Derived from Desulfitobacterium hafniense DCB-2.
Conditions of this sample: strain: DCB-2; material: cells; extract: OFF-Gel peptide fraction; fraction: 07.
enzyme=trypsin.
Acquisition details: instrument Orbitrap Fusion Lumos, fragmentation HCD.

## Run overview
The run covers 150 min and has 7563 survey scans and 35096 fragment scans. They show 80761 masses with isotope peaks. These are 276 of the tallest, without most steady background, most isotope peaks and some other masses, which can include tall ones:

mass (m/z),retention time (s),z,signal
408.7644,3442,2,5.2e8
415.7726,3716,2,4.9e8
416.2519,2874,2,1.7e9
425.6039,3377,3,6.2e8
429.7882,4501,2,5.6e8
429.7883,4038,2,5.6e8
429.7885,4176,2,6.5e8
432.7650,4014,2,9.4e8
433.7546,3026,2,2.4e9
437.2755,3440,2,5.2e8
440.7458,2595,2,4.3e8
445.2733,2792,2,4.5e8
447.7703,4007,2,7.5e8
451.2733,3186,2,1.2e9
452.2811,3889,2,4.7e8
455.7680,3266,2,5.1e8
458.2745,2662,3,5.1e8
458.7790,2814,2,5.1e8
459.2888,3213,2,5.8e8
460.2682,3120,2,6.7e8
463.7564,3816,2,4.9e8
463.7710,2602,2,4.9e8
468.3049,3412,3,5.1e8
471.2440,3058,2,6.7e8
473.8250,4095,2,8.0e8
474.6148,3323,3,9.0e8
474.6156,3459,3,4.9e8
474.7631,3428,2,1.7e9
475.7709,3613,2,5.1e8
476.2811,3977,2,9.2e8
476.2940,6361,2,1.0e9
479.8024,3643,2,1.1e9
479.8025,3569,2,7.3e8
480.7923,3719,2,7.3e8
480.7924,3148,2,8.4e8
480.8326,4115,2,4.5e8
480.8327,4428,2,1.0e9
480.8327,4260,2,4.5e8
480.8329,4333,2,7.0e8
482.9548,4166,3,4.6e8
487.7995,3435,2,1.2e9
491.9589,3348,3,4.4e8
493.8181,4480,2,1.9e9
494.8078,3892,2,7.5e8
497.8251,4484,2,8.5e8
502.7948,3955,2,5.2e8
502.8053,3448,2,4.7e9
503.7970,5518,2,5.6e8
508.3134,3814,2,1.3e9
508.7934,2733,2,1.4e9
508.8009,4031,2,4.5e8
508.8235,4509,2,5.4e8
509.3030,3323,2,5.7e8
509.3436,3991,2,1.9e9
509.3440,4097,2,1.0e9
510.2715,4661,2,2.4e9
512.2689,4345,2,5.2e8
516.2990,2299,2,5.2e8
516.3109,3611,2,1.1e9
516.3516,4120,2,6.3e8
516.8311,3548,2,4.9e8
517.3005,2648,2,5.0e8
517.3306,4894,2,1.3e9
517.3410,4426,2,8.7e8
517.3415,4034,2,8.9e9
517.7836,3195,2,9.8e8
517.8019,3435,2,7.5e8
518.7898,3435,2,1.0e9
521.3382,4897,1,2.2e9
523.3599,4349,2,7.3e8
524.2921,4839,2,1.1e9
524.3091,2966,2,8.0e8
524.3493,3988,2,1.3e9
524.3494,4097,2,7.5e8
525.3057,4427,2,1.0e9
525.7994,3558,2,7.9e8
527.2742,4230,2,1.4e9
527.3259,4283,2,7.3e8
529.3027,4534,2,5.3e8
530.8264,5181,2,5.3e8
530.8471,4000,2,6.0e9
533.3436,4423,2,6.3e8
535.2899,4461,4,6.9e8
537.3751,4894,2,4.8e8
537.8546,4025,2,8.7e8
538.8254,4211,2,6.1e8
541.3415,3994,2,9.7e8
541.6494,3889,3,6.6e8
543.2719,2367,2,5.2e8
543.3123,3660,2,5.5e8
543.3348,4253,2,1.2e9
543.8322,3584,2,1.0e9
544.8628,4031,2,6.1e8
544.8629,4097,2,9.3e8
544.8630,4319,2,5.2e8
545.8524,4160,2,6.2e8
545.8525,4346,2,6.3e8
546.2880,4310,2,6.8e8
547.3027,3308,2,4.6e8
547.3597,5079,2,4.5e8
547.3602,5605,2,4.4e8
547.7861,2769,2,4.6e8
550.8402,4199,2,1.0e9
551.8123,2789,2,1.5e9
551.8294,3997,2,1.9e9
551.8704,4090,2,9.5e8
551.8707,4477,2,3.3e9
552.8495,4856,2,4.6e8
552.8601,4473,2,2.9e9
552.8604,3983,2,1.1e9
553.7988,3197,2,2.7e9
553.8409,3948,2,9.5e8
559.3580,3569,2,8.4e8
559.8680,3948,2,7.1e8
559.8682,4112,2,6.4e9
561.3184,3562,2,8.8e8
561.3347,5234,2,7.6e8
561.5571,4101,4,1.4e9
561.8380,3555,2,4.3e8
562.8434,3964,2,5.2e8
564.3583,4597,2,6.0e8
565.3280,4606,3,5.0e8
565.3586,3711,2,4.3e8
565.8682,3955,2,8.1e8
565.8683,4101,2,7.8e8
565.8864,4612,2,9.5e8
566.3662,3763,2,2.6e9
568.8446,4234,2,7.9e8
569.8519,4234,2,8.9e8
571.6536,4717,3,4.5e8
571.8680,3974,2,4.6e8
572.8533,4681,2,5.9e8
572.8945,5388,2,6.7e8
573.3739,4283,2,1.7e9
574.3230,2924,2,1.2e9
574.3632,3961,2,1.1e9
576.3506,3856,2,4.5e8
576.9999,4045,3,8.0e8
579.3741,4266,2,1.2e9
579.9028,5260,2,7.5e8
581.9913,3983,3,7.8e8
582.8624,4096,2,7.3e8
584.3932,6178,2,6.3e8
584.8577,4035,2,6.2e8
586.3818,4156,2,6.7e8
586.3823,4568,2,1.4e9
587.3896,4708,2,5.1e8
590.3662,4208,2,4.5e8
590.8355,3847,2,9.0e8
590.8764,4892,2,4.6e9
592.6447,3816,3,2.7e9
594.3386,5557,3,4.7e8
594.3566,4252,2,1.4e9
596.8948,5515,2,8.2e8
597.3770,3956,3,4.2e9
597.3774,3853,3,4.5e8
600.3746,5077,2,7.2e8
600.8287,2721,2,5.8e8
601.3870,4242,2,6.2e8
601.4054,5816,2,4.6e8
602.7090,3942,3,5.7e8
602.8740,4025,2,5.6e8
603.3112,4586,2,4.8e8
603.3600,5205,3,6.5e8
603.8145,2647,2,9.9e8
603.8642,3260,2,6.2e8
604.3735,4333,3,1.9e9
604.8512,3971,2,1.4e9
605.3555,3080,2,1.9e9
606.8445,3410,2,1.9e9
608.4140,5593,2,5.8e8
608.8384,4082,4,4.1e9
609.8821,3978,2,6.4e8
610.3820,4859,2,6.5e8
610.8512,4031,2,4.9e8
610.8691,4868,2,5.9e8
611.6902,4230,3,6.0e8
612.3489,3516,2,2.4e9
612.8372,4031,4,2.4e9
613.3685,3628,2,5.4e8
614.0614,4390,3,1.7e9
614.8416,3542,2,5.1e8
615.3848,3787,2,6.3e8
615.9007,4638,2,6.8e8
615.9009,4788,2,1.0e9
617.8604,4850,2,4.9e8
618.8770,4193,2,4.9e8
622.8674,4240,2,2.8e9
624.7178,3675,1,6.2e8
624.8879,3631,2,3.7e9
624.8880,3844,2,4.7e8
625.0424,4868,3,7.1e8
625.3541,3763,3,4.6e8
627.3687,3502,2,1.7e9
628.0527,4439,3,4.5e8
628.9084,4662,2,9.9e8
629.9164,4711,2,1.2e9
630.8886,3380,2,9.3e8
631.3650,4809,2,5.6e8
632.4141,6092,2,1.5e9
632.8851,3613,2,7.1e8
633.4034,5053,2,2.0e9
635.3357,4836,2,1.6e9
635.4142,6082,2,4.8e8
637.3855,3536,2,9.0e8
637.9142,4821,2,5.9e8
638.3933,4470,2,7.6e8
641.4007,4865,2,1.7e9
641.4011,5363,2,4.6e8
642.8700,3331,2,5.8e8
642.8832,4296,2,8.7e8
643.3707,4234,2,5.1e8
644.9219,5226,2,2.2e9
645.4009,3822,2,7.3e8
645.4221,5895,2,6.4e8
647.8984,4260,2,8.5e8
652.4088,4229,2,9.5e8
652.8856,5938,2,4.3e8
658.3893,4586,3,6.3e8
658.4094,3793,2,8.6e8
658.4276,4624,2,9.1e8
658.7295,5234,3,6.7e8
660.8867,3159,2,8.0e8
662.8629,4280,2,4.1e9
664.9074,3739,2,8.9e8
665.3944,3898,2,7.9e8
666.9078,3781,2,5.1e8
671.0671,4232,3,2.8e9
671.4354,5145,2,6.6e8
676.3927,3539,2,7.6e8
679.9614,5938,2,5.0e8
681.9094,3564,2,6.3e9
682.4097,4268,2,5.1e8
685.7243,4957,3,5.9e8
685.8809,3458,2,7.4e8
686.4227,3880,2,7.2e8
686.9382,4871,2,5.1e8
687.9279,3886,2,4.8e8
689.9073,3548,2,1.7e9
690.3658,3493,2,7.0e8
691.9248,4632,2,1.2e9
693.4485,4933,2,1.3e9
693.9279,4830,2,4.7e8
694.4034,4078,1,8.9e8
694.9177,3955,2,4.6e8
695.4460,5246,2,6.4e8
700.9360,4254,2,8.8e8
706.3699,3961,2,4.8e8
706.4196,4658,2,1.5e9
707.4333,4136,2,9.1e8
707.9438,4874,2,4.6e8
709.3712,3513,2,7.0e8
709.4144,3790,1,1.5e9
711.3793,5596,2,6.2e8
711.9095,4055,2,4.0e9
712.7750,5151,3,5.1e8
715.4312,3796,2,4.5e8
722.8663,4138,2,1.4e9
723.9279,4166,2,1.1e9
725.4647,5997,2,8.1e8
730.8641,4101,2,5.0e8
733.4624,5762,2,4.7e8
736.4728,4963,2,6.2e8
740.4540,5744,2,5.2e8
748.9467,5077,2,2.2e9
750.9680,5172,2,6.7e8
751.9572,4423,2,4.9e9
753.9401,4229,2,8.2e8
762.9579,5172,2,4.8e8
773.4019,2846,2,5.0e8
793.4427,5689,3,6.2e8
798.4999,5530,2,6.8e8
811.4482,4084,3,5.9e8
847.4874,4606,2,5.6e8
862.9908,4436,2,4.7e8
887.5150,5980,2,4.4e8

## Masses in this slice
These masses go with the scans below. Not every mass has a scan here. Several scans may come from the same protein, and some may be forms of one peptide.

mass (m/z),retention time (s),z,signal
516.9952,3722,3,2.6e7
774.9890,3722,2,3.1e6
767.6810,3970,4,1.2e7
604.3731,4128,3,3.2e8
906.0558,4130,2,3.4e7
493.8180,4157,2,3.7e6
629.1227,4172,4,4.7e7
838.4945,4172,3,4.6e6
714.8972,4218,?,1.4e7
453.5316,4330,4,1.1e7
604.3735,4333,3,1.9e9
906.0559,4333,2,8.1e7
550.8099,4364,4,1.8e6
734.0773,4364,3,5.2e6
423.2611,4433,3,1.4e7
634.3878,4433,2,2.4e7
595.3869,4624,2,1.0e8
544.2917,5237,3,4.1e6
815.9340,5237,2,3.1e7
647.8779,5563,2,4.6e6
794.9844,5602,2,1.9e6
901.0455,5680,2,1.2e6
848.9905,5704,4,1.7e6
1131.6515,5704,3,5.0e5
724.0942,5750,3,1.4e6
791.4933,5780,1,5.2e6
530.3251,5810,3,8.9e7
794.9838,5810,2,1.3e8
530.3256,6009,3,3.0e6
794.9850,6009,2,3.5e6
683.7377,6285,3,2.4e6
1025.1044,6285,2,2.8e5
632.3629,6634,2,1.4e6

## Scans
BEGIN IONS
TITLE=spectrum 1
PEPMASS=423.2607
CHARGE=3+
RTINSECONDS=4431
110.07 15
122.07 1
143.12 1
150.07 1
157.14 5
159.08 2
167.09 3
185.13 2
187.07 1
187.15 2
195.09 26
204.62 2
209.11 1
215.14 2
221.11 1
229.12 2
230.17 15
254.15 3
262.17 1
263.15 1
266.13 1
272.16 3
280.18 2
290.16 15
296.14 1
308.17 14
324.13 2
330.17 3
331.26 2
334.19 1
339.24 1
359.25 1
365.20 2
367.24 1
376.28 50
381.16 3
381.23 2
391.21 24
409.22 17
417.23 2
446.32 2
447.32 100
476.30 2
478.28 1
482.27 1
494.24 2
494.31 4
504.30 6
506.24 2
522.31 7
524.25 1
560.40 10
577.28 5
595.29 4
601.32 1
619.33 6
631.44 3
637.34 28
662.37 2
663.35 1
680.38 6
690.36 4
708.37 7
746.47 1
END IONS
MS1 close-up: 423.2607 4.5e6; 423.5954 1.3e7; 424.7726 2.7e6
Possible peptides: {"HGLTIDALAK[TMT6plex]": "99%"}
Ions assigned: immonium H = 110.07 | AL-CO internal = 157.14 | DA-CO internal = 159.08 | a2 = 167.09 | AL internal = 185.13 | DA internal = 187.07 | LT-CO internal = 187.15 | b2 = 195.09 | LT internal = 215.14 | ID internal = 229.12 | intact tag = 230.17 | GLT-H2O internal = 254.15 | GLT internal = 272.16 | a3 = 280.18 | b3-H2O = 290.16 | b3 = 308.17 | TID internal = 330.17 | y1-NH3 = 359.25 | y1 = 376.28 | a4 = 381.23 | b4-H2O = 391.21 | b4 = 409.22 | y2 = 447.32 | a5 = 494.31 | b5-H2O = 504.30 | b5 = 522.31 | y3 = 560.40 | b6-H2O = 619.33 | y4 = 631.44 | b6 = 637.34 | a7 = 680.38 | b7-H2O = 690.36 | b7 = 708.37 | y5 = 746.47

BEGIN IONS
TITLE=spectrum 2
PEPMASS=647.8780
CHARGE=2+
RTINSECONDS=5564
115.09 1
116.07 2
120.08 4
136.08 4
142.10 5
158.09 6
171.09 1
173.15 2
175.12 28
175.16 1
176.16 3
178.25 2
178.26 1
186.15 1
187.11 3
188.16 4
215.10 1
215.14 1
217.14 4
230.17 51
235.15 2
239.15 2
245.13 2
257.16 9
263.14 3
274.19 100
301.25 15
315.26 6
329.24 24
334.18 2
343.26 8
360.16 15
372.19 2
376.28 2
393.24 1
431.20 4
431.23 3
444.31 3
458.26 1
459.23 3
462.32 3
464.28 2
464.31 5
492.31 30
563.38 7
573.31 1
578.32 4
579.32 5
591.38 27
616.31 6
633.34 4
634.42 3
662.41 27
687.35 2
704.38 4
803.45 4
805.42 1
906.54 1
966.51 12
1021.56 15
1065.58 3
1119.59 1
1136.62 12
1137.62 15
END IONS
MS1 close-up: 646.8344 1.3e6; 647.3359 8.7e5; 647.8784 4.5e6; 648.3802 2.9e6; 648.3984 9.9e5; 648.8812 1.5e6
Possible peptides: {"[TMT6plex]-VYVAPFDVR": "99%"}
Ions assigned: immonium F = 120.08 | immonium Y = 136.08 | y1-NH3 = 158.09 | y1 = 175.12 | DV-CO internal = 187.11 | DV internal = 215.10 | PF-CO internal = 217.14 | intact tag = 230.17 | YV-CO internal = 235.15 | PF internal = 245.13 | y2-NH3 = 257.16 | YV internal = 263.14 | y2 = 274.19 | a1 = 301.25 | b1 = 329.24 | YVA internal = 334.18 | PFD internal = 360.16 | y3-NH3 = 372.19 | APFD internal = 431.20 | YVAP internal = 431.23 | PFDV internal = 459.23 | a2 = 464.31 | b2 = 492.31 | a3 = 563.38 | b3 = 591.38 | y5-NH3 = 616.31 | y5 = 633.34 | a4 = 634.42 | b4 = 662.41 | y6-NH3 = 687.35 | y6 = 704.38 | y7 = 803.45 | b6 = 906.54 | y8 = 966.51 | b7 = 1021.56

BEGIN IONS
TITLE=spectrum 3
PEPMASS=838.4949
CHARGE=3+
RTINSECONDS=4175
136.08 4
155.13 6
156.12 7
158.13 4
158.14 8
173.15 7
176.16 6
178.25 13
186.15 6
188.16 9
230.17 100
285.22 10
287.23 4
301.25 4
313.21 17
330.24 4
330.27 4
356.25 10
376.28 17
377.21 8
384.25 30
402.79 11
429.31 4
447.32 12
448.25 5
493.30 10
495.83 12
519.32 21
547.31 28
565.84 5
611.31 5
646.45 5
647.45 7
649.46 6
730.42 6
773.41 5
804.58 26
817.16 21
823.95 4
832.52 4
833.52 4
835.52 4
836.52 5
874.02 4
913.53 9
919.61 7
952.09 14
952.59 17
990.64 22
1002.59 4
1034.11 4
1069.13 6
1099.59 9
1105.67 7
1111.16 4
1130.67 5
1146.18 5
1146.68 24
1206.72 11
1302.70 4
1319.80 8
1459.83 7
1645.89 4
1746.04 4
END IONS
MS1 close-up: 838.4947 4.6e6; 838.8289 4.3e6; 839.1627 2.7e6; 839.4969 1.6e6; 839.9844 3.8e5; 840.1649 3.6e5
Possible peptides: {"[TMT6plex]-M[Oxidation]AYPEK[TMT6plex]LTDADK[TMT6plex]AK[TMT6plex]": "99%"}
Ions assigned: immonium Y = 136.08 | intact tag = 230.17 | y1 = 376.28 | b1 = 377.21 | b2-CH4SO = 384.25 | y3++ = 402.79 | y2-H2O = 429.31 | y2 = 447.32 | b2 = 448.25 | y5++ = 495.83 | b3-CH4SO = 547.31 | b3 = 611.31 | b5-CH4SO = 773.41 | y3 = 804.58 | parent-CH4SO+++ = 817.16 | PEK[TMT6plex]LTD internal = 913.53 | y4 = 919.61 | y11++ = 952.09 | y11++ M+1 = 952.59 | y5 = 990.64 | y13++ = 1069.13 | y6 = 1105.67 | b6-CH4SO = 1130.67 | y7 = 1206.72 | y8 = 1319.80 | b9-CH4SO = 1459.83 | b11-CH4SO = 1645.89

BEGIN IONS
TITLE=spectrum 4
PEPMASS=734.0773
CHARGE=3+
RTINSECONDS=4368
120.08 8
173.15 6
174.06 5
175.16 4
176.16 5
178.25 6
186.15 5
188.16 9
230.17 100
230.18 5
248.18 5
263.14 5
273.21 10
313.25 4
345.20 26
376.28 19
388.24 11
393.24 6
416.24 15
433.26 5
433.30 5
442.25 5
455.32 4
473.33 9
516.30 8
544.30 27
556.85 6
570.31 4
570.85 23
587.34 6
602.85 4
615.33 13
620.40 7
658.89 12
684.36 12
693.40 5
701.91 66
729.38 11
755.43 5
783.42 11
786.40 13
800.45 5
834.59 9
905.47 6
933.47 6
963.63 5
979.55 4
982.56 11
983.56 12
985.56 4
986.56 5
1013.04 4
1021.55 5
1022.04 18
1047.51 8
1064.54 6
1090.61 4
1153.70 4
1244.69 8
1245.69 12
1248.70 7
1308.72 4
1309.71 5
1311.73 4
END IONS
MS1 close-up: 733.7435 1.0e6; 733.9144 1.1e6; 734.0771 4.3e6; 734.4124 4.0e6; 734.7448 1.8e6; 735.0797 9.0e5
Possible peptides: {"[TMT6plex]-DAQANGFNW[Trp->Kynurenin]ETK[TMT6plex]K[TMT6plex]": "90%"}
Ions assigned: immonium F = 120.08 | intact tag = 230.17 | b1 = 345.20 | y1 = 376.28 | a2 = 388.24 | b2 = 416.24 | a3 = 516.30 | b3 = 544.30 | a4 = 587.34 | b4 = 615.33 | b5 = 729.38 | b6 = 786.40 | y3 = 834.59 | a7 = 905.47 | b7 = 933.47 | y4 = 963.63 | b8 = 1047.51 | y5 = 1153.70

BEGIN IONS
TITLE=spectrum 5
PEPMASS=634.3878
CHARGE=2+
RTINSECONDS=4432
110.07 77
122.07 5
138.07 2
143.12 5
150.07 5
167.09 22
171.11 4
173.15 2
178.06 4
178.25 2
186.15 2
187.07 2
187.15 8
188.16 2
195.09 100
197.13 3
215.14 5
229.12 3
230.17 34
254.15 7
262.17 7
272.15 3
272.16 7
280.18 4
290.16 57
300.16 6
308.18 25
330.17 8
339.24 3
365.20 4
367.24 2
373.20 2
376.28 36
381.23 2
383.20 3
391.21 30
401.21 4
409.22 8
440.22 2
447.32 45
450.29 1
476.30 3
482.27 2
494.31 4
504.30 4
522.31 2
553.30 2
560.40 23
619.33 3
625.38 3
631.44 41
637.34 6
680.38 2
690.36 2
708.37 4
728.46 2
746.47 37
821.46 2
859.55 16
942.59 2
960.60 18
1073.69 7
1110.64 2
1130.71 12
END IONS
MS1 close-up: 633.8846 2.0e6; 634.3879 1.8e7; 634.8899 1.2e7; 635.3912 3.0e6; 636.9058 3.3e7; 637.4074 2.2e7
Same neutral mass as scan 1, in a different charge state and at about the same time. The peaks in common include scan 1's b5, b6, b7, y1, y2, y3, y4 and y5.
Possible peptides: {"HGLTIDALAK[TMT6plex]": "99%"}
Ions assigned: immonium H = 110.07 | GL-CO internal = 143.12 | a2 = 167.09 | GL internal = 171.11 | DA internal = 187.07 | LT-CO internal = 187.15 | b2 = 195.09 | LT-H2O internal = 197.13 | LT internal = 215.14 | ID internal = 229.12 | intact tag = 230.17 | GLT-H2O internal = 254.15 | GLT internal = 272.16 | a3 = 280.18 | b3-H2O = 290.16 | IDA internal = 300.16 | b3 = 308.18 | TID internal = 330.17 | y1 = 376.28 | a4 = 381.23 | b4-H2O = 391.21 | TIDA internal = 401.21 | b4 = 409.22 | y2 = 447.32 | a5 = 494.31 | b5-H2O = 504.30 | b5 = 522.31 | y3 = 560.40 | b6-H2O = 619.33 | parent-H2O++ = 625.38 | y4 = 631.44 | b6 = 637.34 | a7 = 680.38 | b7-H2O = 690.36 | b7 = 708.37 | y5-H2O = 728.46 | y5 = 746.47 | b8 = 821.46 | y6 = 859.55 | y7-H2O = 942.59 | y7 = 960.60 | y8 = 1073.69 | y9 = 1130.71

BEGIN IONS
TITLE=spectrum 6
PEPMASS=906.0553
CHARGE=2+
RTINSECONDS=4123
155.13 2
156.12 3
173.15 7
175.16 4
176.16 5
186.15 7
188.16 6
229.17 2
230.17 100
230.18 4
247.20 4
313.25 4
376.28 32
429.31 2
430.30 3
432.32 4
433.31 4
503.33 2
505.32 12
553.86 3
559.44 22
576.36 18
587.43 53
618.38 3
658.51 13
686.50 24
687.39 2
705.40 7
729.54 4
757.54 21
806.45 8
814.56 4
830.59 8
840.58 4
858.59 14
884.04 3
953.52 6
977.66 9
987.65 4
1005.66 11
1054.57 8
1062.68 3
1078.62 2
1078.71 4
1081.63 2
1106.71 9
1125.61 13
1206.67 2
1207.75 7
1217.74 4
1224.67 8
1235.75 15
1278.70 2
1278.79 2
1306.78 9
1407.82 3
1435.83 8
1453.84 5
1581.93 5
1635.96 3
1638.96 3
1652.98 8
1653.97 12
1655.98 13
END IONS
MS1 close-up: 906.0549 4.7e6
Possible peptides: {"[TMT6plex]-K[TMT6plex]VATFTEAEK[TMT6plex]": "99%"}
Ions assigned: intact tag = 230.17 | y1 = 376.28 | b5++ = 503.33 | y2 = 505.32 | b6++ = 553.86 | a1 = 559.44 | y3 = 576.36 | b1 = 587.43 | b7++ = 618.38 | a2 = 658.51 | b2 = 686.50 | y4-H2O = 687.39 | y4 = 705.40 | a3 = 729.54 | b3 = 757.54 | y5 = 806.45 | a4 = 830.59 | b4-H2O = 840.58 | b4 = 858.59 | y6 = 953.52 | a5 = 977.66 | b5-H2O = 987.65 | b5 = 1005.66 | y7 = 1054.57 | a6 = 1078.71 | b6 = 1106.71 | y8 = 1125.61 | y9-H2O = 1206.67 | a7 = 1207.75 | b7-H2O = 1217.74 | y9 = 1224.67 | b7 = 1235.75 | a8 = 1278.79 | b8 = 1306.78 | b9 = 1435.83

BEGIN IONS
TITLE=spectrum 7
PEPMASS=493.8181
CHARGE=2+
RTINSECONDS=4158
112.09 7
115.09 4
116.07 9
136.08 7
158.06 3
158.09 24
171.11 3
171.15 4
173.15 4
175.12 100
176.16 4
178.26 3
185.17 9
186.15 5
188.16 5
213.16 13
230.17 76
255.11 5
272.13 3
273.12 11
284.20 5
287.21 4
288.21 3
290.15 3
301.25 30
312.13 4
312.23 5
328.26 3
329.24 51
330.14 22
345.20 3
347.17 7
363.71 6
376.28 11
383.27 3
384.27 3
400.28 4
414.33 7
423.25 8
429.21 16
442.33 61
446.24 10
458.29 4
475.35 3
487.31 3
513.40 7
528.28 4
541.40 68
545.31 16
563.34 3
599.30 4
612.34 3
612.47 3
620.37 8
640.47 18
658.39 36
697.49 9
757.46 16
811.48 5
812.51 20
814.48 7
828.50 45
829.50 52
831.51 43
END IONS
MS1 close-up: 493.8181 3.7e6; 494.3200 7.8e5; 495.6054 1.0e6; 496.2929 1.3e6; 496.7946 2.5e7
Possible peptides: {"[TMT6plex]-VIVVGDR": "99%"}
Ions assigned: immonium R-NH3 = 112.09 | y1-NH3 = 158.09 | y1 = 175.12 | IV-CO internal = 185.17 | IV internal = 213.16 | intact tag = 230.17 | VGD internal = 272.13 | y2-NH3 = 273.12 | y2 = 290.15 | a1 = 301.25 | IVV internal = 312.23 | b1 = 329.24 | y3-NH3 = 330.14 | y3 = 347.17 | a2 = 414.33 | y4-NH3 = 429.21 | b2 = 442.33 | y4 = 446.24 | a3 = 513.40 | y5-NH3 = 528.28 | b3 = 541.40 | y5 = 545.31 | a4 = 612.47 | b4 = 640.47 | y6 = 658.39 | b5 = 697.49 | b6 = 812.51

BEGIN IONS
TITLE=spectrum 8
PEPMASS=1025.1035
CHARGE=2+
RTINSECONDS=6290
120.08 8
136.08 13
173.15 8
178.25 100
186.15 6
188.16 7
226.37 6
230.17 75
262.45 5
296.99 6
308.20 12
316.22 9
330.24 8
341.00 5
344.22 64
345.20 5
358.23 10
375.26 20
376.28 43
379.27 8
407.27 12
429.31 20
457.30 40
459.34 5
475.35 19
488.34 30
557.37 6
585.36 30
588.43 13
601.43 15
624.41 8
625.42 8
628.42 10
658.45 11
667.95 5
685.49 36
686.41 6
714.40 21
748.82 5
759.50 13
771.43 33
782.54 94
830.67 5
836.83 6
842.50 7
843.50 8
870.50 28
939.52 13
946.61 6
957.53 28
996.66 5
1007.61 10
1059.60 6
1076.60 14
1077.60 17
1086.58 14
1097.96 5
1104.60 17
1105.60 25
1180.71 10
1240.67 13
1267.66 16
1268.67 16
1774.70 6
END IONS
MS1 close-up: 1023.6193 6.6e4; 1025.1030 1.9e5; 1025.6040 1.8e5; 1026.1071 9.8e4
Possible peptides: {"[TMT6plex]-NIQEGVSFYPPLVK[TMT6plex]": "99%"}
Ions assigned: immonium F = 120.08 | immonium Y = 136.08 | intact tag = 230.17 | PPL internal = 308.20 | a1 = 316.22 | b1 = 344.22 | y1 = 376.28 | PPLV internal = 407.27 | a2 = 429.31 | b2 = 457.30 | y2 = 475.35 | a3 = 557.37 | b3 = 585.36 | y3 = 588.43 | y4 = 685.49 | a4 = 686.41 | b4 = 714.40 | b5 = 771.43 | y5 = 782.54 | a6 = 842.50 | b6 = 870.50 | b7-H2O = 939.52 | b7 = 957.53 | a8 = 1076.60 | a8 M+1 = 1077.60 | b8-H2O = 1086.58 | b8 = 1104.60 | b9 = 1267.66 | b9 M+1 = 1268.67

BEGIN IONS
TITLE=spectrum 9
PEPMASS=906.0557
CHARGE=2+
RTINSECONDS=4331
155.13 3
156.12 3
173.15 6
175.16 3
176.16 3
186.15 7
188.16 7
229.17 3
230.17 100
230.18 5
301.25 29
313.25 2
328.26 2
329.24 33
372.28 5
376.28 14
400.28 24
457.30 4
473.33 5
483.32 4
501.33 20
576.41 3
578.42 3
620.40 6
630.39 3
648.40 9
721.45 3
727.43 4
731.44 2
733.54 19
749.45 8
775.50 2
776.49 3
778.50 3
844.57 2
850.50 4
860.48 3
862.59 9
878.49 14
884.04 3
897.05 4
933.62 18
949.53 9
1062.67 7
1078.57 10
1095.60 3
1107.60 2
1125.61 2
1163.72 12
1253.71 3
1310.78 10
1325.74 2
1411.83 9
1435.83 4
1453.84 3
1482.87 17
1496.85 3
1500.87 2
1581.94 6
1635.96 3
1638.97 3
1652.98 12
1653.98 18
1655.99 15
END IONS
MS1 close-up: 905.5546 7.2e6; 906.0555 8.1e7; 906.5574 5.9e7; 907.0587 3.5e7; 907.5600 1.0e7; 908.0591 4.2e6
Possible peptides: {"[TMT6plex]-VATFTEAEK[TMT6plex]K[TMT6plex]": "99%"}
Ions assigned: intact tag = 230.17 | a1 = 301.25 | b1 = 329.24 | a2 = 372.28 | y1 = 376.28 | b2 = 400.28 | a3 = 473.33 | b3-H2O = 483.32 | b3 = 501.33 | a4 = 620.40 | b4-H2O = 630.39 | b4 = 648.40 | a5 = 721.45 | b5-H2O = 731.44 | y2 = 733.54 | b5 = 749.45 | y3-H2O = 844.57 | a6 = 850.50 | b6-H2O = 860.48 | y3 = 862.59 | b6 = 878.49 | parent-H2O++ = 897.05 | y4 = 933.62 | b7 = 949.53 | y5 = 1062.67 | b8 = 1078.57 | y6 = 1163.72 | y7 = 1310.78 | y8 = 1411.83 | b9 = 1435.83 | y9 = 1482.87

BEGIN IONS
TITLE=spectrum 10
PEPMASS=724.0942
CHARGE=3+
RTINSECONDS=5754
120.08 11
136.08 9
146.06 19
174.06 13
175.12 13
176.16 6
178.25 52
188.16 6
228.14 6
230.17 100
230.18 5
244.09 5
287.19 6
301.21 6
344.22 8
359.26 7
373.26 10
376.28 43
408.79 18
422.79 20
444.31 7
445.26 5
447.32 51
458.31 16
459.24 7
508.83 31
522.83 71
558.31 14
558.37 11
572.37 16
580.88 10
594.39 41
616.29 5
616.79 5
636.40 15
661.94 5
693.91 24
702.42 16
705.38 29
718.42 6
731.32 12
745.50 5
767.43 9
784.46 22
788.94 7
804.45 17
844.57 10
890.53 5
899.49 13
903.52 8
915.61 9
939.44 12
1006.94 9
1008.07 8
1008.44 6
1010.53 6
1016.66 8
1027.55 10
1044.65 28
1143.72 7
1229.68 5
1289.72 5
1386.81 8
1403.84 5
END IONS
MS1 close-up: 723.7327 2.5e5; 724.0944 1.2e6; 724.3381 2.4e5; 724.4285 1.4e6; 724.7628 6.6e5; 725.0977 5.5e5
Possible peptides: {"[TMT6plex]-GK[TMT6plex]TVAEVQDW[Trp->Kynurenin]FAK[TMT6plex]": "90%"}
Ions assigned: immonium F = 120.08 | VQ internal = 228.14 | intact tag = 230.17 | QD internal = 244.09 | b1 = 287.19 | b3++ = 373.26 | y1 = 376.28 | b4++ = 422.79 | y2 = 447.32 | b5++ = 458.31 | b6++ = 522.83 | b7++ = 572.37 | y3 = 594.39 | b8++ = 636.40 | b9++ = 693.91 | parent-NH3+++ = 718.42 | b3 = 745.50 | y4-NH3 = 767.43 | y4 = 784.46 | b10++ = 788.94 | b4 = 844.57 | y5 = 899.49 | b5 = 915.61 | y6-NH3 = 1010.53 | a6 = 1016.66 | y6 = 1027.55 | b6 = 1044.65 | b7 = 1143.72 | b9 = 1386.81

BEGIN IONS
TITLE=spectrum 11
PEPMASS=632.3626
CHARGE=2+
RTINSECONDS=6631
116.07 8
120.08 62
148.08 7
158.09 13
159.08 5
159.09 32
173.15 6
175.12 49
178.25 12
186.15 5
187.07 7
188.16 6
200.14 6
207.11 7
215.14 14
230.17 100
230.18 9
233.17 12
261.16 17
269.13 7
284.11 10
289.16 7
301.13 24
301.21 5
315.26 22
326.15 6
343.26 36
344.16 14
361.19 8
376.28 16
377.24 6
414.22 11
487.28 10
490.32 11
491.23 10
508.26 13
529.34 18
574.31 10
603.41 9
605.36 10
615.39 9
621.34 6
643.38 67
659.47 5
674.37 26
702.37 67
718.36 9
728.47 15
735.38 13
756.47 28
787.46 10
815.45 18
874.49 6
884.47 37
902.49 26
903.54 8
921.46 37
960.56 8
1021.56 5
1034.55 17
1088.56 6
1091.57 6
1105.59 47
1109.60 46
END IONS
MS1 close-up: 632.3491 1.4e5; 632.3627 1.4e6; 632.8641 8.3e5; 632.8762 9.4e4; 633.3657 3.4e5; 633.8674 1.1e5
Possible peptides: {"[TMT6plex]-LWNIFGER": "99%"}
Ions assigned: immonium F = 120.08 | y1-NH3 = 158.09 | immonium W = 159.09 | y1 = 175.12 | intact tag = 230.17 | a1 = 315.26 | b1 = 343.26 | y3-NH3 = 344.16 | y3 = 361.19 | WNI internal = 414.22 | y4-NH3 = 491.23 | y4 = 508.26 | b2 = 529.34 | a3 = 615.39 | y5 = 621.34 | b3 = 643.38 | y6-NH3 = 718.36 | a4 = 728.47 | y6 = 735.38 | b4 = 756.47 | b5 = 903.54 | y7 = 921.46 | b6 = 960.56

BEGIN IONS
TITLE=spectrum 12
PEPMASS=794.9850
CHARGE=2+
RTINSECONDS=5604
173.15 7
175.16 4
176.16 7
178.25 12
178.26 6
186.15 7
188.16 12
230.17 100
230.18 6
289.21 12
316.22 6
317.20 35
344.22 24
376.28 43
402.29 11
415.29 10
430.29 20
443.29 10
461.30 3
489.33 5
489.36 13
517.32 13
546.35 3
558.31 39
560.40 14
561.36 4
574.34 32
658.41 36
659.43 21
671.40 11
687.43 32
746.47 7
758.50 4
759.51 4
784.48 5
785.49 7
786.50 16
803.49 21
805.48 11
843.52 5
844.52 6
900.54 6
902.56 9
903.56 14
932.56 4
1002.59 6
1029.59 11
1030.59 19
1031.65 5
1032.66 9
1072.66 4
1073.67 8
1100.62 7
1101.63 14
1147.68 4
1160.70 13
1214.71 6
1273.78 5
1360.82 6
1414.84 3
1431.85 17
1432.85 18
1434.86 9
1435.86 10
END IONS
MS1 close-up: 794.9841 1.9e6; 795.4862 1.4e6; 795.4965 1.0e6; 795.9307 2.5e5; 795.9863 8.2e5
Possible peptides: {"[TMT6plex]-NVN[Deamidated]LIFPGQK[TMT6plex]": "99%"}
Ions assigned: intact tag = 230.17 | a1 = 316.22 | b1 = 344.22 | y1 = 376.28 | a2 = 415.29 | b2 = 443.29 | b3 = 558.31 | y3 = 561.36 | y4 = 658.41 | b4 = 671.40 | b5 = 784.48 | y5 = 805.48 | y7 = 1031.65

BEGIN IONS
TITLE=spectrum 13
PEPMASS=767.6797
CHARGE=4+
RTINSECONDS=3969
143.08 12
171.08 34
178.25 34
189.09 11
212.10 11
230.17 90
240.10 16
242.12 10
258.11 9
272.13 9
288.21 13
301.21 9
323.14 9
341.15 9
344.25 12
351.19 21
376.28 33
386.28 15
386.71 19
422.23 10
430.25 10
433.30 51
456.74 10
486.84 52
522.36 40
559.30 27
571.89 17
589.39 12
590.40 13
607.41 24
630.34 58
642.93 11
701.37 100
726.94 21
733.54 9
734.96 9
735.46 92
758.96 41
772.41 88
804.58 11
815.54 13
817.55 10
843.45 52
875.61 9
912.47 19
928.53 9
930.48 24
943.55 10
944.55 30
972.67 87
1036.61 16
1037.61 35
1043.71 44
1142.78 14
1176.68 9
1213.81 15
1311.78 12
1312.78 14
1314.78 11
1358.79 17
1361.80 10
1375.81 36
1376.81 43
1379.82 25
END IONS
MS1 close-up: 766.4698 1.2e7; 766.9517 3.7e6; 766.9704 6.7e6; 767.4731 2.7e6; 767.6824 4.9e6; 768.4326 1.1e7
Possible peptides: {"[TMT6plex]-AEEAAAASTSTSTSTSTAAVAPAAK[TMT6plex]K[TMT6plex]": "99%"}
Ions assigned: AA internal = 143.08 | ST-H2O internal = 171.08 | ST internal = 189.09 | intact tag = 230.17 | EAA internal = 272.13 | b1 = 301.21 | y1 = 376.28 | b2 = 430.25 | y5++ = 486.84 | y6++ = 522.36 | b3 = 559.30 | y7++ = 571.89 | y8++ = 607.41 | b4 = 630.34 | y9++ = 642.93 | b5 = 701.37 | y2 = 733.54 | b6 = 772.41 | y3 = 804.58 | b7 = 843.45 | y4 = 875.61 | b8-H2O = 912.47 | b8 = 930.48 | y5 = 972.67 | y6 = 1043.71 | y7 = 1142.78 | y8 = 1213.81

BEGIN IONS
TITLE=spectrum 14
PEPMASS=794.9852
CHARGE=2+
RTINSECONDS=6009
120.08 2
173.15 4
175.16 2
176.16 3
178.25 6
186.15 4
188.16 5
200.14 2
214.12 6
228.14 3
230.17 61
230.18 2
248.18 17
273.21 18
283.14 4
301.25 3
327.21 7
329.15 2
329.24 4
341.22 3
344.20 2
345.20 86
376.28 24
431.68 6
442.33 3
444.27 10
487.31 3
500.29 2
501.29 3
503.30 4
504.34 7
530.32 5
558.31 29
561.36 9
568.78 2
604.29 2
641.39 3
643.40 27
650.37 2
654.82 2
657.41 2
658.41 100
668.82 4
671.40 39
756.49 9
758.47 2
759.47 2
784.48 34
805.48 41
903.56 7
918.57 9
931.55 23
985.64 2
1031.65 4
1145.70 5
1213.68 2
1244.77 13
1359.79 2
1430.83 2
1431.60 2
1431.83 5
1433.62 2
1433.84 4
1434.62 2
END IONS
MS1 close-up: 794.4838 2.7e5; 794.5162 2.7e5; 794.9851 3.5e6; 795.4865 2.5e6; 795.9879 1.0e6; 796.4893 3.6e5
The same precursor as scan 12, but 7 min later. A modification may sit on another residue here, which would move the fragments between the two sites. Recurring here: that scan's b3, b4, b5, y1, y3, y4, y5 and y7.
Possible peptides: {"[TMT6plex]-N[Deamidated]VNLIFPGQK[TMT6plex]": "99%"}
Ions assigned: immonium F = 120.08 | NL-CO internal = 200.14 | VN internal = 214.12 | NL internal = 228.14 | intact tag = 230.17 | PGQ internal = 283.14 | VNL internal = 327.21 | NLI internal = 341.22 | b1 = 345.20 | y1 = 376.28 | b2 = 444.27 | y2-NH3 = 487.31 | y2 = 504.34 | a3 = 530.32 | b3 = 558.31 | y3 = 561.36 | y4-NH3 = 641.39 | a4 = 643.40 | y4 = 658.41 | b4 = 671.40 | a5 = 756.49 | b5 = 784.48 | y5 = 805.48 | a6 = 903.56 | y6 = 918.57 | b6 = 931.55 | y7 = 1031.65 | y8 = 1145.70 | b9 = 1213.68 | y9 = 1244.77

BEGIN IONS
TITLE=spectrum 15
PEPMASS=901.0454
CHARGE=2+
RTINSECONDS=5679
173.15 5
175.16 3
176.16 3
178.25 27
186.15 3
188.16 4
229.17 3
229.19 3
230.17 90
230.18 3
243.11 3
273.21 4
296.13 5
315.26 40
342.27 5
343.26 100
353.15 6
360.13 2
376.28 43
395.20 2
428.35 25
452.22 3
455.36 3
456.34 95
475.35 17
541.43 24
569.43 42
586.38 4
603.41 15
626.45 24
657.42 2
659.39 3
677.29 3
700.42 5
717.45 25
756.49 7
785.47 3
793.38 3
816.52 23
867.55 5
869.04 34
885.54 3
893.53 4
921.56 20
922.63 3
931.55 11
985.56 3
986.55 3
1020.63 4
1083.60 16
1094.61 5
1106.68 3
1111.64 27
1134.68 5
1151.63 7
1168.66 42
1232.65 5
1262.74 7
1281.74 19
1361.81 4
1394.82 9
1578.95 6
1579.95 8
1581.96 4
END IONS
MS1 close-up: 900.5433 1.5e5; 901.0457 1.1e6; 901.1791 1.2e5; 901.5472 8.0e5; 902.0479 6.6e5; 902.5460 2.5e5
Possible peptides: {"[TMT6plex]-LIIGPM[Oxidation]DVNQVK[TMT6plex]": "99%"}
Ions assigned: intact tag = 230.17 | NQ internal = 243.11 | a1 = 315.26 | b1 = 343.26 | PM[Oxidation]D internal = 360.13 | y1 = 376.28 | a2 = 428.35 | b2 = 456.34 | y2 = 475.35 | a3 = 541.43 | b3 = 569.43 | y3-NH3 = 586.38 | y3 = 603.41 | b4 = 626.45 | y4-NH3 = 700.42 | y4 = 717.45 | y5 = 816.52 | parent-CH4SO++ = 869.04 | b7-CH4SO = 921.56 | y6 = 931.55 | b7 = 985.56 | b8-CH4SO = 1020.63 | y8-CH4SO = 1111.64 | b9-CH4SO = 1134.68 | y9-CH4SO = 1168.66 | y9 = 1232.65 | b10-CH4SO = 1262.74 | y10-CH4SO = 1281.74 | b11-CH4SO = 1361.81 | y11-CH4SO = 1394.82

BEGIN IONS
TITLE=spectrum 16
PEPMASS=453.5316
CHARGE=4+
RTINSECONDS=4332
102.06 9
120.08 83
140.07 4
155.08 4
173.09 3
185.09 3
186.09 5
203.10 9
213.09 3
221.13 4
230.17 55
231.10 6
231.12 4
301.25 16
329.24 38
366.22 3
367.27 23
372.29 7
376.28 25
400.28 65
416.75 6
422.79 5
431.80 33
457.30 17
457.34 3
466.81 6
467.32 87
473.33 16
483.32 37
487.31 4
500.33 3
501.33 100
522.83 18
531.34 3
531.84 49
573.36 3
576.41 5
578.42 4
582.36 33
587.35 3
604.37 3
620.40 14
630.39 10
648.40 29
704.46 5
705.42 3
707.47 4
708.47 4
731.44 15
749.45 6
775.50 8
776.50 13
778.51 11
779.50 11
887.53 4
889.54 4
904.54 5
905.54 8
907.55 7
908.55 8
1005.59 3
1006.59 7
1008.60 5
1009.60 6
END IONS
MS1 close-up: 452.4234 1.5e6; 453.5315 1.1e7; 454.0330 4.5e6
Same neutral mass as scan 9, in a different charge state and at about the same time. Shared peaks include scan 9's b1, b2, b3, b4, b5 and y1.
Possible peptides: {"[TMT6plex]-VATFTEAEK[TMT6plex]K[TMT6plex]": "99%"}
Ions assigned: immonium E = 102.06 | immonium F = 120.08 | AT-H2O internal = 155.08 | AT internal = 173.09 | TE-CO internal = 203.10 | TE-H2O internal = 213.09 | intact tag = 230.17 | TE internal = 231.10 | a1 = 301.25 | b1 = 329.24 | y2++ = 367.27 | a2 = 372.29 | y1 = 376.28 | b2 = 400.28 | y3-H2O++ = 422.79 | y3++ = 431.80 | y4++ = 467.32 | a3 = 473.33 | b3-H2O = 483.32 | EK[TMT6plex] internal = 487.31 | b3 = 501.33 | y5-H2O++ = 522.83 | y5++ = 531.84 | y6-H2O++ = 573.36 | y6++ = 582.36 | parent+++ = 604.37 | a4 = 620.40 | b4-H2O = 630.39 | b4 = 648.40 | b5-H2O = 731.44 | b5 = 749.45

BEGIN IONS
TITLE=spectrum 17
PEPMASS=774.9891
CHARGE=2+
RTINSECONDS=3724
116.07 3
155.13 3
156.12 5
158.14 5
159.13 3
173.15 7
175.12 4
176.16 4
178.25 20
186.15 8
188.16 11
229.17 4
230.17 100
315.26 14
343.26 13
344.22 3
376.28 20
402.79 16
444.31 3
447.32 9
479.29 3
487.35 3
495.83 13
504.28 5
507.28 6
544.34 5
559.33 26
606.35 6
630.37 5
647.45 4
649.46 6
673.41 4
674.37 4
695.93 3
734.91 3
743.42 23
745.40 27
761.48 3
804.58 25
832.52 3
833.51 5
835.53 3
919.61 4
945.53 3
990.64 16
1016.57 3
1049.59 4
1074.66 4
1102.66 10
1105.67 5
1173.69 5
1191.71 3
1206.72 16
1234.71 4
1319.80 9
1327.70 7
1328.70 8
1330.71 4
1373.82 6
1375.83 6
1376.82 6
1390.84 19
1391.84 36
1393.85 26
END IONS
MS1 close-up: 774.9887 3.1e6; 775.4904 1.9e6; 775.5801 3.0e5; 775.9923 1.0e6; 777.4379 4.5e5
Relative to scan 3, this peptide measures about 964.50 Da lighter. Recurring here: that scan's y1, y2, y3, y4, y5, y5++, y6 and y7.
Possible peptides: {"[TMT6plex]-LTDADK[TMT6plex]AK[TMT6plex]": "99%"}
Ions assigned: intact tag = 230.17 | a1 = 315.26 | b1 = 343.26 | y1 = 376.28 | b2 = 444.31 | y2 = 447.32 | y5++ = 495.83 | y6-H2O++ = 544.34 | b3 = 559.33 | b4 = 630.37 | b5 = 745.40 | y3 = 804.58 | y4 = 919.61 | y5 = 990.64 | a6 = 1074.66 | b6 = 1102.66 | y6 = 1105.67 | b7 = 1173.69 | y7 = 1206.72

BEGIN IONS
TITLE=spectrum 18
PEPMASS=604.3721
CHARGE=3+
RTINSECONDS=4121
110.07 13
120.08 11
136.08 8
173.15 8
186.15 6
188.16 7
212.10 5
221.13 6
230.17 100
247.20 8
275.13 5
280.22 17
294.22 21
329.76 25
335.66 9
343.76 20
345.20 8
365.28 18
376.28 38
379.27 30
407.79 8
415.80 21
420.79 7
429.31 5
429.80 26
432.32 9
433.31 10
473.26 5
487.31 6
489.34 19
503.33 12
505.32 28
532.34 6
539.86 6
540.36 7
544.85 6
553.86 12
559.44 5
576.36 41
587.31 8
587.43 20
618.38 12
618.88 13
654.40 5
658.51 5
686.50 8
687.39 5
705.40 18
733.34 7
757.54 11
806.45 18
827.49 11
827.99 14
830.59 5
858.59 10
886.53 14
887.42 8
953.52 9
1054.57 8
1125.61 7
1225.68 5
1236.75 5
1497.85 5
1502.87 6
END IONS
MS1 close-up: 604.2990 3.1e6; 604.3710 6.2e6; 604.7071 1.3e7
The same neutral mass as scan 6, at another charge and at about the same time. The peaks in common include scan 6's y1, y2, y3, y4, y5, y6, y7 and y8.
Possible peptides: {"[TMT6plex]-K[TMT6plex]VATFTEAEK[TMT6plex]": "99%"}
Ions assigned: immonium F = 120.08 | intact tag = 230.17 | b1++ = 294.22 | b2++ = 343.76 | y1 = 376.28 | b3++ = 379.27 | b4-H2O++ = 420.79 | b4++ = 429.80 | y2-H2O = 487.31 | b5++ = 503.33 | y2 = 505.32 | b6-H2O++ = 544.85 | b6++ = 553.86 | a1 = 559.44 | y3 = 576.36 | b1 = 587.43 | b7++ = 618.38 | b7++ M+1 = 618.88 | a2 = 658.51 | b2 = 686.50 | y4-H2O = 687.39 | y4 = 705.40 | b3 = 757.54 | y5 = 806.45 | a4 = 830.59 | b4 = 858.59 | y6 = 953.52 | y7 = 1054.57 | y8 = 1125.61

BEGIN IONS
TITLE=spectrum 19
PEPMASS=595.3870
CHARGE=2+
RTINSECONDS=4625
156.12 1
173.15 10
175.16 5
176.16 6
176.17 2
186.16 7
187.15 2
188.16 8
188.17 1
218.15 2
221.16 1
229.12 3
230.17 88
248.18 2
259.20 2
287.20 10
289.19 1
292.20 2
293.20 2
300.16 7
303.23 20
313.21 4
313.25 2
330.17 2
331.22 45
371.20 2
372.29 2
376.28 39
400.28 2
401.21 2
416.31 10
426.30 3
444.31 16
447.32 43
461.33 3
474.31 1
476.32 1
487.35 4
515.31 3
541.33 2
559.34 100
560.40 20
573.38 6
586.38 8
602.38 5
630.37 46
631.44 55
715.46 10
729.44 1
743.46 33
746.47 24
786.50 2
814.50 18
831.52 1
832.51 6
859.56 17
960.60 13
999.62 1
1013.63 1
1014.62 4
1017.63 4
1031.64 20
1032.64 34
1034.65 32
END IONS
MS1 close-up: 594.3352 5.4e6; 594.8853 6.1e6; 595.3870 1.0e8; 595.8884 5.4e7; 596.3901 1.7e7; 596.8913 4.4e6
Compared with scan 1, this peptide measures about 78.00 Da lighter. Shared peaks include scan 1's y1, y2, y3, y4 and y5. Shifted by that mass: that scan's b4 to 331.22 (b1 here), b5 to 444.31 (b2 here), b6 to 559.34 (b3 here), b7 to 630.37 (b4 here).
Possible peptides: {"[TMT6plex]-TIDALAK[TMT6plex]": "99%"}
Ions assigned: ID internal = 229.12 | intact tag = 230.17 | IDA internal = 300.16 | a1 = 303.23 | b1 = 331.22 | DALA internal = 371.20 | y1 = 376.28 | a2 = 416.31 | b2-H2O = 426.30 | b2 = 444.31 | y2 = 447.32 | b3-H2O = 541.33 | b3 = 559.34 | y3 = 560.40 | parent-H2O++ = 586.38 | a4 = 602.38 | b4 = 630.37 | y4 = 631.44 | a5 = 715.46 | y5-NH3 = 729.44 | b5 = 743.46 | y5 = 746.47 | a6 = 786.50 | b6 = 814.50 | y6 = 859.56

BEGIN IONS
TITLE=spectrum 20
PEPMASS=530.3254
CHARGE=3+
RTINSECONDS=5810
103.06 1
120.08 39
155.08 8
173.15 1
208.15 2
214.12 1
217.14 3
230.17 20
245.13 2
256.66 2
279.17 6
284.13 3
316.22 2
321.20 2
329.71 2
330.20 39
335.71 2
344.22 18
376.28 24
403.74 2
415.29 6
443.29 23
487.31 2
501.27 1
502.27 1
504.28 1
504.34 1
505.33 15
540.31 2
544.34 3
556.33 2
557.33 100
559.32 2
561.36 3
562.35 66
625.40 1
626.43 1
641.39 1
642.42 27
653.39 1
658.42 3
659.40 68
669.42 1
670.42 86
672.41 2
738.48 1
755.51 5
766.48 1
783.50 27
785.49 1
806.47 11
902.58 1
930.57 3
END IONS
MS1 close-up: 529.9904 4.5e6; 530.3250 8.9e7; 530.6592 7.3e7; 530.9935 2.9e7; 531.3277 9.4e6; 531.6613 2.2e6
The same neutral mass as scan 12, in a different charge state, but 3 min later. A modification may sit on another residue here, which would move the fragments between the two sites. Recurring here: scan 12's b1, b2 and y1.
Possible peptides: {"[TMT6plex]-NVNLIFPGQ[Deamidated]K[TMT6plex]": "98%"}
Ions assigned: immonium F = 120.08 | PG internal = 155.08 | VN internal = 214.12 | FP-CO internal = 217.14 | intact tag = 230.17 | FP internal = 245.13 | PGQ[Deamidated] internal = 284.13 | a1 = 316.22 | y4++ = 330.20 | b1 = 344.22 | y1 = 376.28 | y5++ = 403.74 | a2 = 415.29 | b2 = 443.29 | y2-H2O = 487.31 | y2 = 505.33 | b3-NH3 = 540.31 | y3-H2O = 544.34 | b3 = 557.33 | y3 = 562.35 | y4-H2O = 641.39 | a4 = 642.42 | b4-NH3 = 653.39 | y4 = 659.40 | b4 = 670.42 | a5 = 755.51 | b5-NH3 = 766.48 | b5 = 783.50 | y5 = 806.47 | a6 = 902.58 | b6 = 930.57

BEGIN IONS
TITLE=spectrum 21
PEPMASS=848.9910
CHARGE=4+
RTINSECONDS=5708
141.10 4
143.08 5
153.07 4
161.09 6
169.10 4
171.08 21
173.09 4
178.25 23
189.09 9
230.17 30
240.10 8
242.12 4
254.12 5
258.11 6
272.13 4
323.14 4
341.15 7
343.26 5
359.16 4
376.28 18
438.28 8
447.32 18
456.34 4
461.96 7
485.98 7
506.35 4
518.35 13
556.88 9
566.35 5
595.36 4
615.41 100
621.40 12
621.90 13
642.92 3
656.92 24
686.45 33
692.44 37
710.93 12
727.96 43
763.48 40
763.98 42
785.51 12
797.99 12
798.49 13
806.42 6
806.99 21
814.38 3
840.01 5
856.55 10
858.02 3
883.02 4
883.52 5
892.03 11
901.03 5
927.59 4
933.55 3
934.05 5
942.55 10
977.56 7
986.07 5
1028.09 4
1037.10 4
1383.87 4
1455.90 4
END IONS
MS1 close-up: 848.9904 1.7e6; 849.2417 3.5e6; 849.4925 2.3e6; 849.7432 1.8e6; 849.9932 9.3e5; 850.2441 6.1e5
Possible peptides: {"[TMT6plex]-ILVK[TMT6plex]AEEAAAASTSTSTSTSTAAVAPAAK[TMT6plex]": "99%"}
Ions assigned: AP-CO internal = 141.10 | AA internal = 143.08 | ST-CO internal = 161.09 | AP internal = 169.10 | ST-H2O internal = 171.08 | TA internal = 173.09 | ST internal = 189.09 | intact tag = 230.17 | EAA-H2O internal = 254.12 | EAA internal = 272.13 | b1 = 343.26 | y1 = 376.28 | y2 = 447.32 | b2 = 456.34 | y3 = 518.35 | b6++ = 556.88 | y4 = 615.41 | b7++ = 621.40 | b7++ M+1 = 621.90 | b8++ = 656.92 | y5 = 686.45 | b9++ = 692.44 | b10++ = 727.96 | b11++ = 763.48 | b11++ M+1 = 763.98 | y6 = 785.51 | b12-H2O++ = 797.99 | b12-H2O++ M+1 = 798.49 | b12++ = 806.99 | y7 = 856.55 | b14-H2O++ = 892.03 | b14++ = 901.03 | y8 = 927.59 | b15-H2O++ = 942.55 | b16-H2O++ = 986.07 | b9 = 1383.87

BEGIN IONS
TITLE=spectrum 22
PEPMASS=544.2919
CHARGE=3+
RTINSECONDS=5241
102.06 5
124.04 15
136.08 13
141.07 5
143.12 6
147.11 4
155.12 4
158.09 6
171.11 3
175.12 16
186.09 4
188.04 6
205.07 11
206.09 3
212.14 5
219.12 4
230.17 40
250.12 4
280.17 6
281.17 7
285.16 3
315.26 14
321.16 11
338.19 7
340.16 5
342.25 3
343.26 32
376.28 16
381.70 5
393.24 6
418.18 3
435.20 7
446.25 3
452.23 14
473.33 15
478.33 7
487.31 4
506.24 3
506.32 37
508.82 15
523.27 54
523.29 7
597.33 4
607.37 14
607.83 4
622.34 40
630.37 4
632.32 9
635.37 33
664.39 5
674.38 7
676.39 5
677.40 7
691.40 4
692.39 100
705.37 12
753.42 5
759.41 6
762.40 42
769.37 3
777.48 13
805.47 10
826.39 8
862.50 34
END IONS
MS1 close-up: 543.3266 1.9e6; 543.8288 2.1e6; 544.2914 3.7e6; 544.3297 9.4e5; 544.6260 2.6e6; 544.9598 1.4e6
Possible peptides: {"[TMT6plex]-LYQ[Deamidated]GIGM[Oxidation]VANYR": "99%"}
Ions assigned: immonium Y = 136.08 | GI-CO internal = 143.12 | y1-NH3 = 158.09 | GI internal = 171.11 | y1 = 175.12 | AN internal = 186.09 | GM[Oxidation] internal = 205.07 | intact tag = 230.17 | VAN internal = 285.16 | a1 = 315.26 | y2-NH3 = 321.16 | y2 = 338.19 | b1 = 343.26 | y3-NH3 = 435.20 | y3 = 452.23 | a2 = 478.33 | y4-NH3 = 506.24 | b2 = 506.32 | y4 = 523.27 | a3 = 607.37 | y5 = 622.34 | b3 = 635.37 | a4 = 664.39 | b4-H2O = 674.38 | b4 = 692.39 | y6-CH4SO = 705.37 | y7-CH4SO = 762.40 | y6 = 769.37 | a5 = 777.48 | b5 = 805.47 | y7 = 826.39 | b6 = 862.50

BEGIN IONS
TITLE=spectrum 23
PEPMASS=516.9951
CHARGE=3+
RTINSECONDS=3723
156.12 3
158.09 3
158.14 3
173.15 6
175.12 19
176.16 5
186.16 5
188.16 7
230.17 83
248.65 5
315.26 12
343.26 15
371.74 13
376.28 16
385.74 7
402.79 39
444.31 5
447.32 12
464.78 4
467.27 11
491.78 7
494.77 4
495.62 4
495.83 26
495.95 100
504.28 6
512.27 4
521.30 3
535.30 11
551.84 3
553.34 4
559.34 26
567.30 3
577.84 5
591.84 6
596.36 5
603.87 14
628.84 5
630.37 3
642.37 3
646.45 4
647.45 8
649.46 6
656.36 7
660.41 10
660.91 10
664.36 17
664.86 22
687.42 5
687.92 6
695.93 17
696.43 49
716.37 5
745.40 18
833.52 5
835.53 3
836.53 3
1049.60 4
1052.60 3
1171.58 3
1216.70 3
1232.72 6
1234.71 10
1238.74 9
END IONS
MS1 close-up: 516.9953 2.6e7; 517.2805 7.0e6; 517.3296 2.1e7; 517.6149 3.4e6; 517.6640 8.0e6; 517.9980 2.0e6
The same neutral mass as scan 17, in a different charge state and at about the same time. The peaks in common include scan 17's b1, b2, b3, b4, b5, y1, y2 and y5++.
Possible peptides: {"[TMT6plex]-LTDADK[TMT6plex]AK[TMT6plex]": "99%"}
Ions assigned: intact tag = 230.17 | a1 = 315.26 | b1 = 343.26 | y1 = 376.28 | y3++ = 402.79 | b2 = 444.31 | y2 = 447.32 | y5++ = 495.83 | b6++ = 551.84 | y6++ = 553.34 | b3 = 559.34 | y7++ = 603.87 | b4 = 630.37 | b5 = 745.40

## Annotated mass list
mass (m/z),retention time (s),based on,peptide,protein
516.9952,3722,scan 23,[TMT6plex]-LTDADK[TMT6plex]AK[TMT6plex],Peptidoglycan-binding LysM (B8FSR2)
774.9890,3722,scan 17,[TMT6plex]-LTDADK[TMT6plex]AK[TMT6plex],Peptidoglycan-binding LysM (B8FSR2)
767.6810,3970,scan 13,[TMT6plex]-AEEAAAASTSTSTSTSTAAVAPAAK[TMT6plex]K[TMT6plex],Peptidoglycan-binding LysM (B8FSR2)
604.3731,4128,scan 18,[TMT6plex]-K[TMT6plex]VATFTEAEK[TMT6plex],Peptidoglycan-binding LysM (B8FSR2)
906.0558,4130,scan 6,[TMT6plex]-K[TMT6plex]VATFTEAEK[TMT6plex],Peptidoglycan-binding LysM (B8FSR2)
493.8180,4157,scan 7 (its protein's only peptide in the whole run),[TMT6plex]-VIVVGDR,Transposase IS1634 family protein (B8FNX6) (rests on one peptide)
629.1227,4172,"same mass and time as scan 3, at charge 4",[TMT6plex]-M[Oxidation]AYPEK[TMT6plex]LTDADK[TMT6plex]AK[TMT6plex],Peptidoglycan-binding LysM (B8FSR2)
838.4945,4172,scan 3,[TMT6plex]-M[Oxidation]AYPEK[TMT6plex]LTDADK[TMT6plex]AK[TMT6plex],Peptidoglycan-binding LysM (B8FSR2)
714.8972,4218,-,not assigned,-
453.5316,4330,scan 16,[TMT6plex]-VATFTEAEK[TMT6plex]K[TMT6plex],Peptidoglycan-binding LysM (B8FSR2)
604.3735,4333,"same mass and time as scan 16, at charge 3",[TMT6plex]-VATFTEAEK[TMT6plex]K[TMT6plex],Peptidoglycan-binding LysM (B8FSR2)
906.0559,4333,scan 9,[TMT6plex]-VATFTEAEK[TMT6plex]K[TMT6plex],Peptidoglycan-binding LysM (B8FSR2)
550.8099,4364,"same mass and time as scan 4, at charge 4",[TMT6plex]-DAQANGFNW[Trp->Kynurenin]ETK[TMT6plex]K[TMT6plex],Peptidoglycan-binding LysM (B8FSR2)
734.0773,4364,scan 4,[TMT6plex]-DAQANGFNW[Trp->Kynurenin]ETK[TMT6plex]K[TMT6plex],Peptidoglycan-binding LysM (B8FSR2)
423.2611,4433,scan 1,HGLTIDALAK[TMT6plex],Peptidoglycan-binding LysM (B8FSR2)
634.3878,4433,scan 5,HGLTIDALAK[TMT6plex],Peptidoglycan-binding LysM (B8FSR2)
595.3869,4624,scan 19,[TMT6plex]-TIDALAK[TMT6plex],Peptidoglycan-binding LysM (B8FSR2)
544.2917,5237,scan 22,[TMT6plex]-LYQ[Deamidated]GIGM[Oxidation]VANYR,Peptidoglycan-binding LysM (B8FSR2)
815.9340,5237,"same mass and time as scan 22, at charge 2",[TMT6plex]-LYQ[Deamidated]GIGM[Oxidation]VANYR,Peptidoglycan-binding LysM (B8FSR2)
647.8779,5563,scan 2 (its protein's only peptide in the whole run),[TMT6plex]-VYVAPFDVR,Putative restriction endonuclease domain-containing protein (B8FTW3) (rests on one peptide)
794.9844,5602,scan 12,[TMT6plex]-NVN[Deamidated]LIFPGQK[TMT6plex],Peptidoglycan-binding LysM (B8FSR2)
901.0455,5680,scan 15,[TMT6plex]-LIIGPM[Oxidation]DVNQVK[TMT6plex],Phosphodiester glycosidase domain-containing protein (B8FX84)
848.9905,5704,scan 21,[TMT6plex]-ILVK[TMT6plex]AEEAAAASTSTSTSTSTAAVAPAAK[TMT6plex],Peptidoglycan-binding LysM (B8FSR2)
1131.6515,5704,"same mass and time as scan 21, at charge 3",[TMT6plex]-ILVK[TMT6plex]AEEAAAASTSTSTSTSTAAVAPAAK[TMT6plex],Peptidoglycan-binding LysM (B8FSR2)
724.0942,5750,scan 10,[TMT6plex]-GK[TMT6plex]TVAEVQDW[Trp->Kynurenin]FAK[TMT6plex],Peptidoglycan-binding LysM (B8FSR2)
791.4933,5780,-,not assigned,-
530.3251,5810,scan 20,[TMT6plex]-NVNLIFPGQ[Deamidated]K[TMT6plex],Peptidoglycan-binding LysM (B8FSR2)
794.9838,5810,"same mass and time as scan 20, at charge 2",[TMT6plex]-NVNLIFPGQ[Deamidated]K[TMT6plex],Peptidoglycan-binding LysM (B8FSR2)
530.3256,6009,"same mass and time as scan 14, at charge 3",[TMT6plex]-N[Deamidated]VNLIFPGQK[TMT6plex],Peptidoglycan-binding LysM (B8FSR2)
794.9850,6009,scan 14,[TMT6plex]-N[Deamidated]VNLIFPGQK[TMT6plex],Peptidoglycan-binding LysM (B8FSR2)
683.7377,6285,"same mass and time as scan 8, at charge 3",[TMT6plex]-NIQEGVSFYPPLVK[TMT6plex],Phosphodiester glycosidase domain-containing protein (B8FX84)
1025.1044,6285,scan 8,[TMT6plex]-NIQEGVSFYPPLVK[TMT6plex],Phosphodiester glycosidase domain-containing protein (B8FX84)
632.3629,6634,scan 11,[TMT6plex]-LWNIFGER,Phosphodiester glycosidase domain-containing protein (B8FX84)

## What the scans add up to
- Scans 1, 3, 4, 5, 6, 9, 10, 12, 13, 14, 16, 17, 18, 19, 20, 21, 22 and 23: 12 peptides of Peptidoglycan-binding LysM (Dhaf_2242, B8FSR2). These scans cover residues 85-94, 101-152, 210-222, 253-265 and 276-299 of its 334 residues.
- Scans 8, 11 and 15: 3 peptides of Phosphodiester glycosidase domain-containing protein (Dhaf_2779, B8FX84). These scans cover residues 196-207, 210-223 and 305-312 of its 322 residues.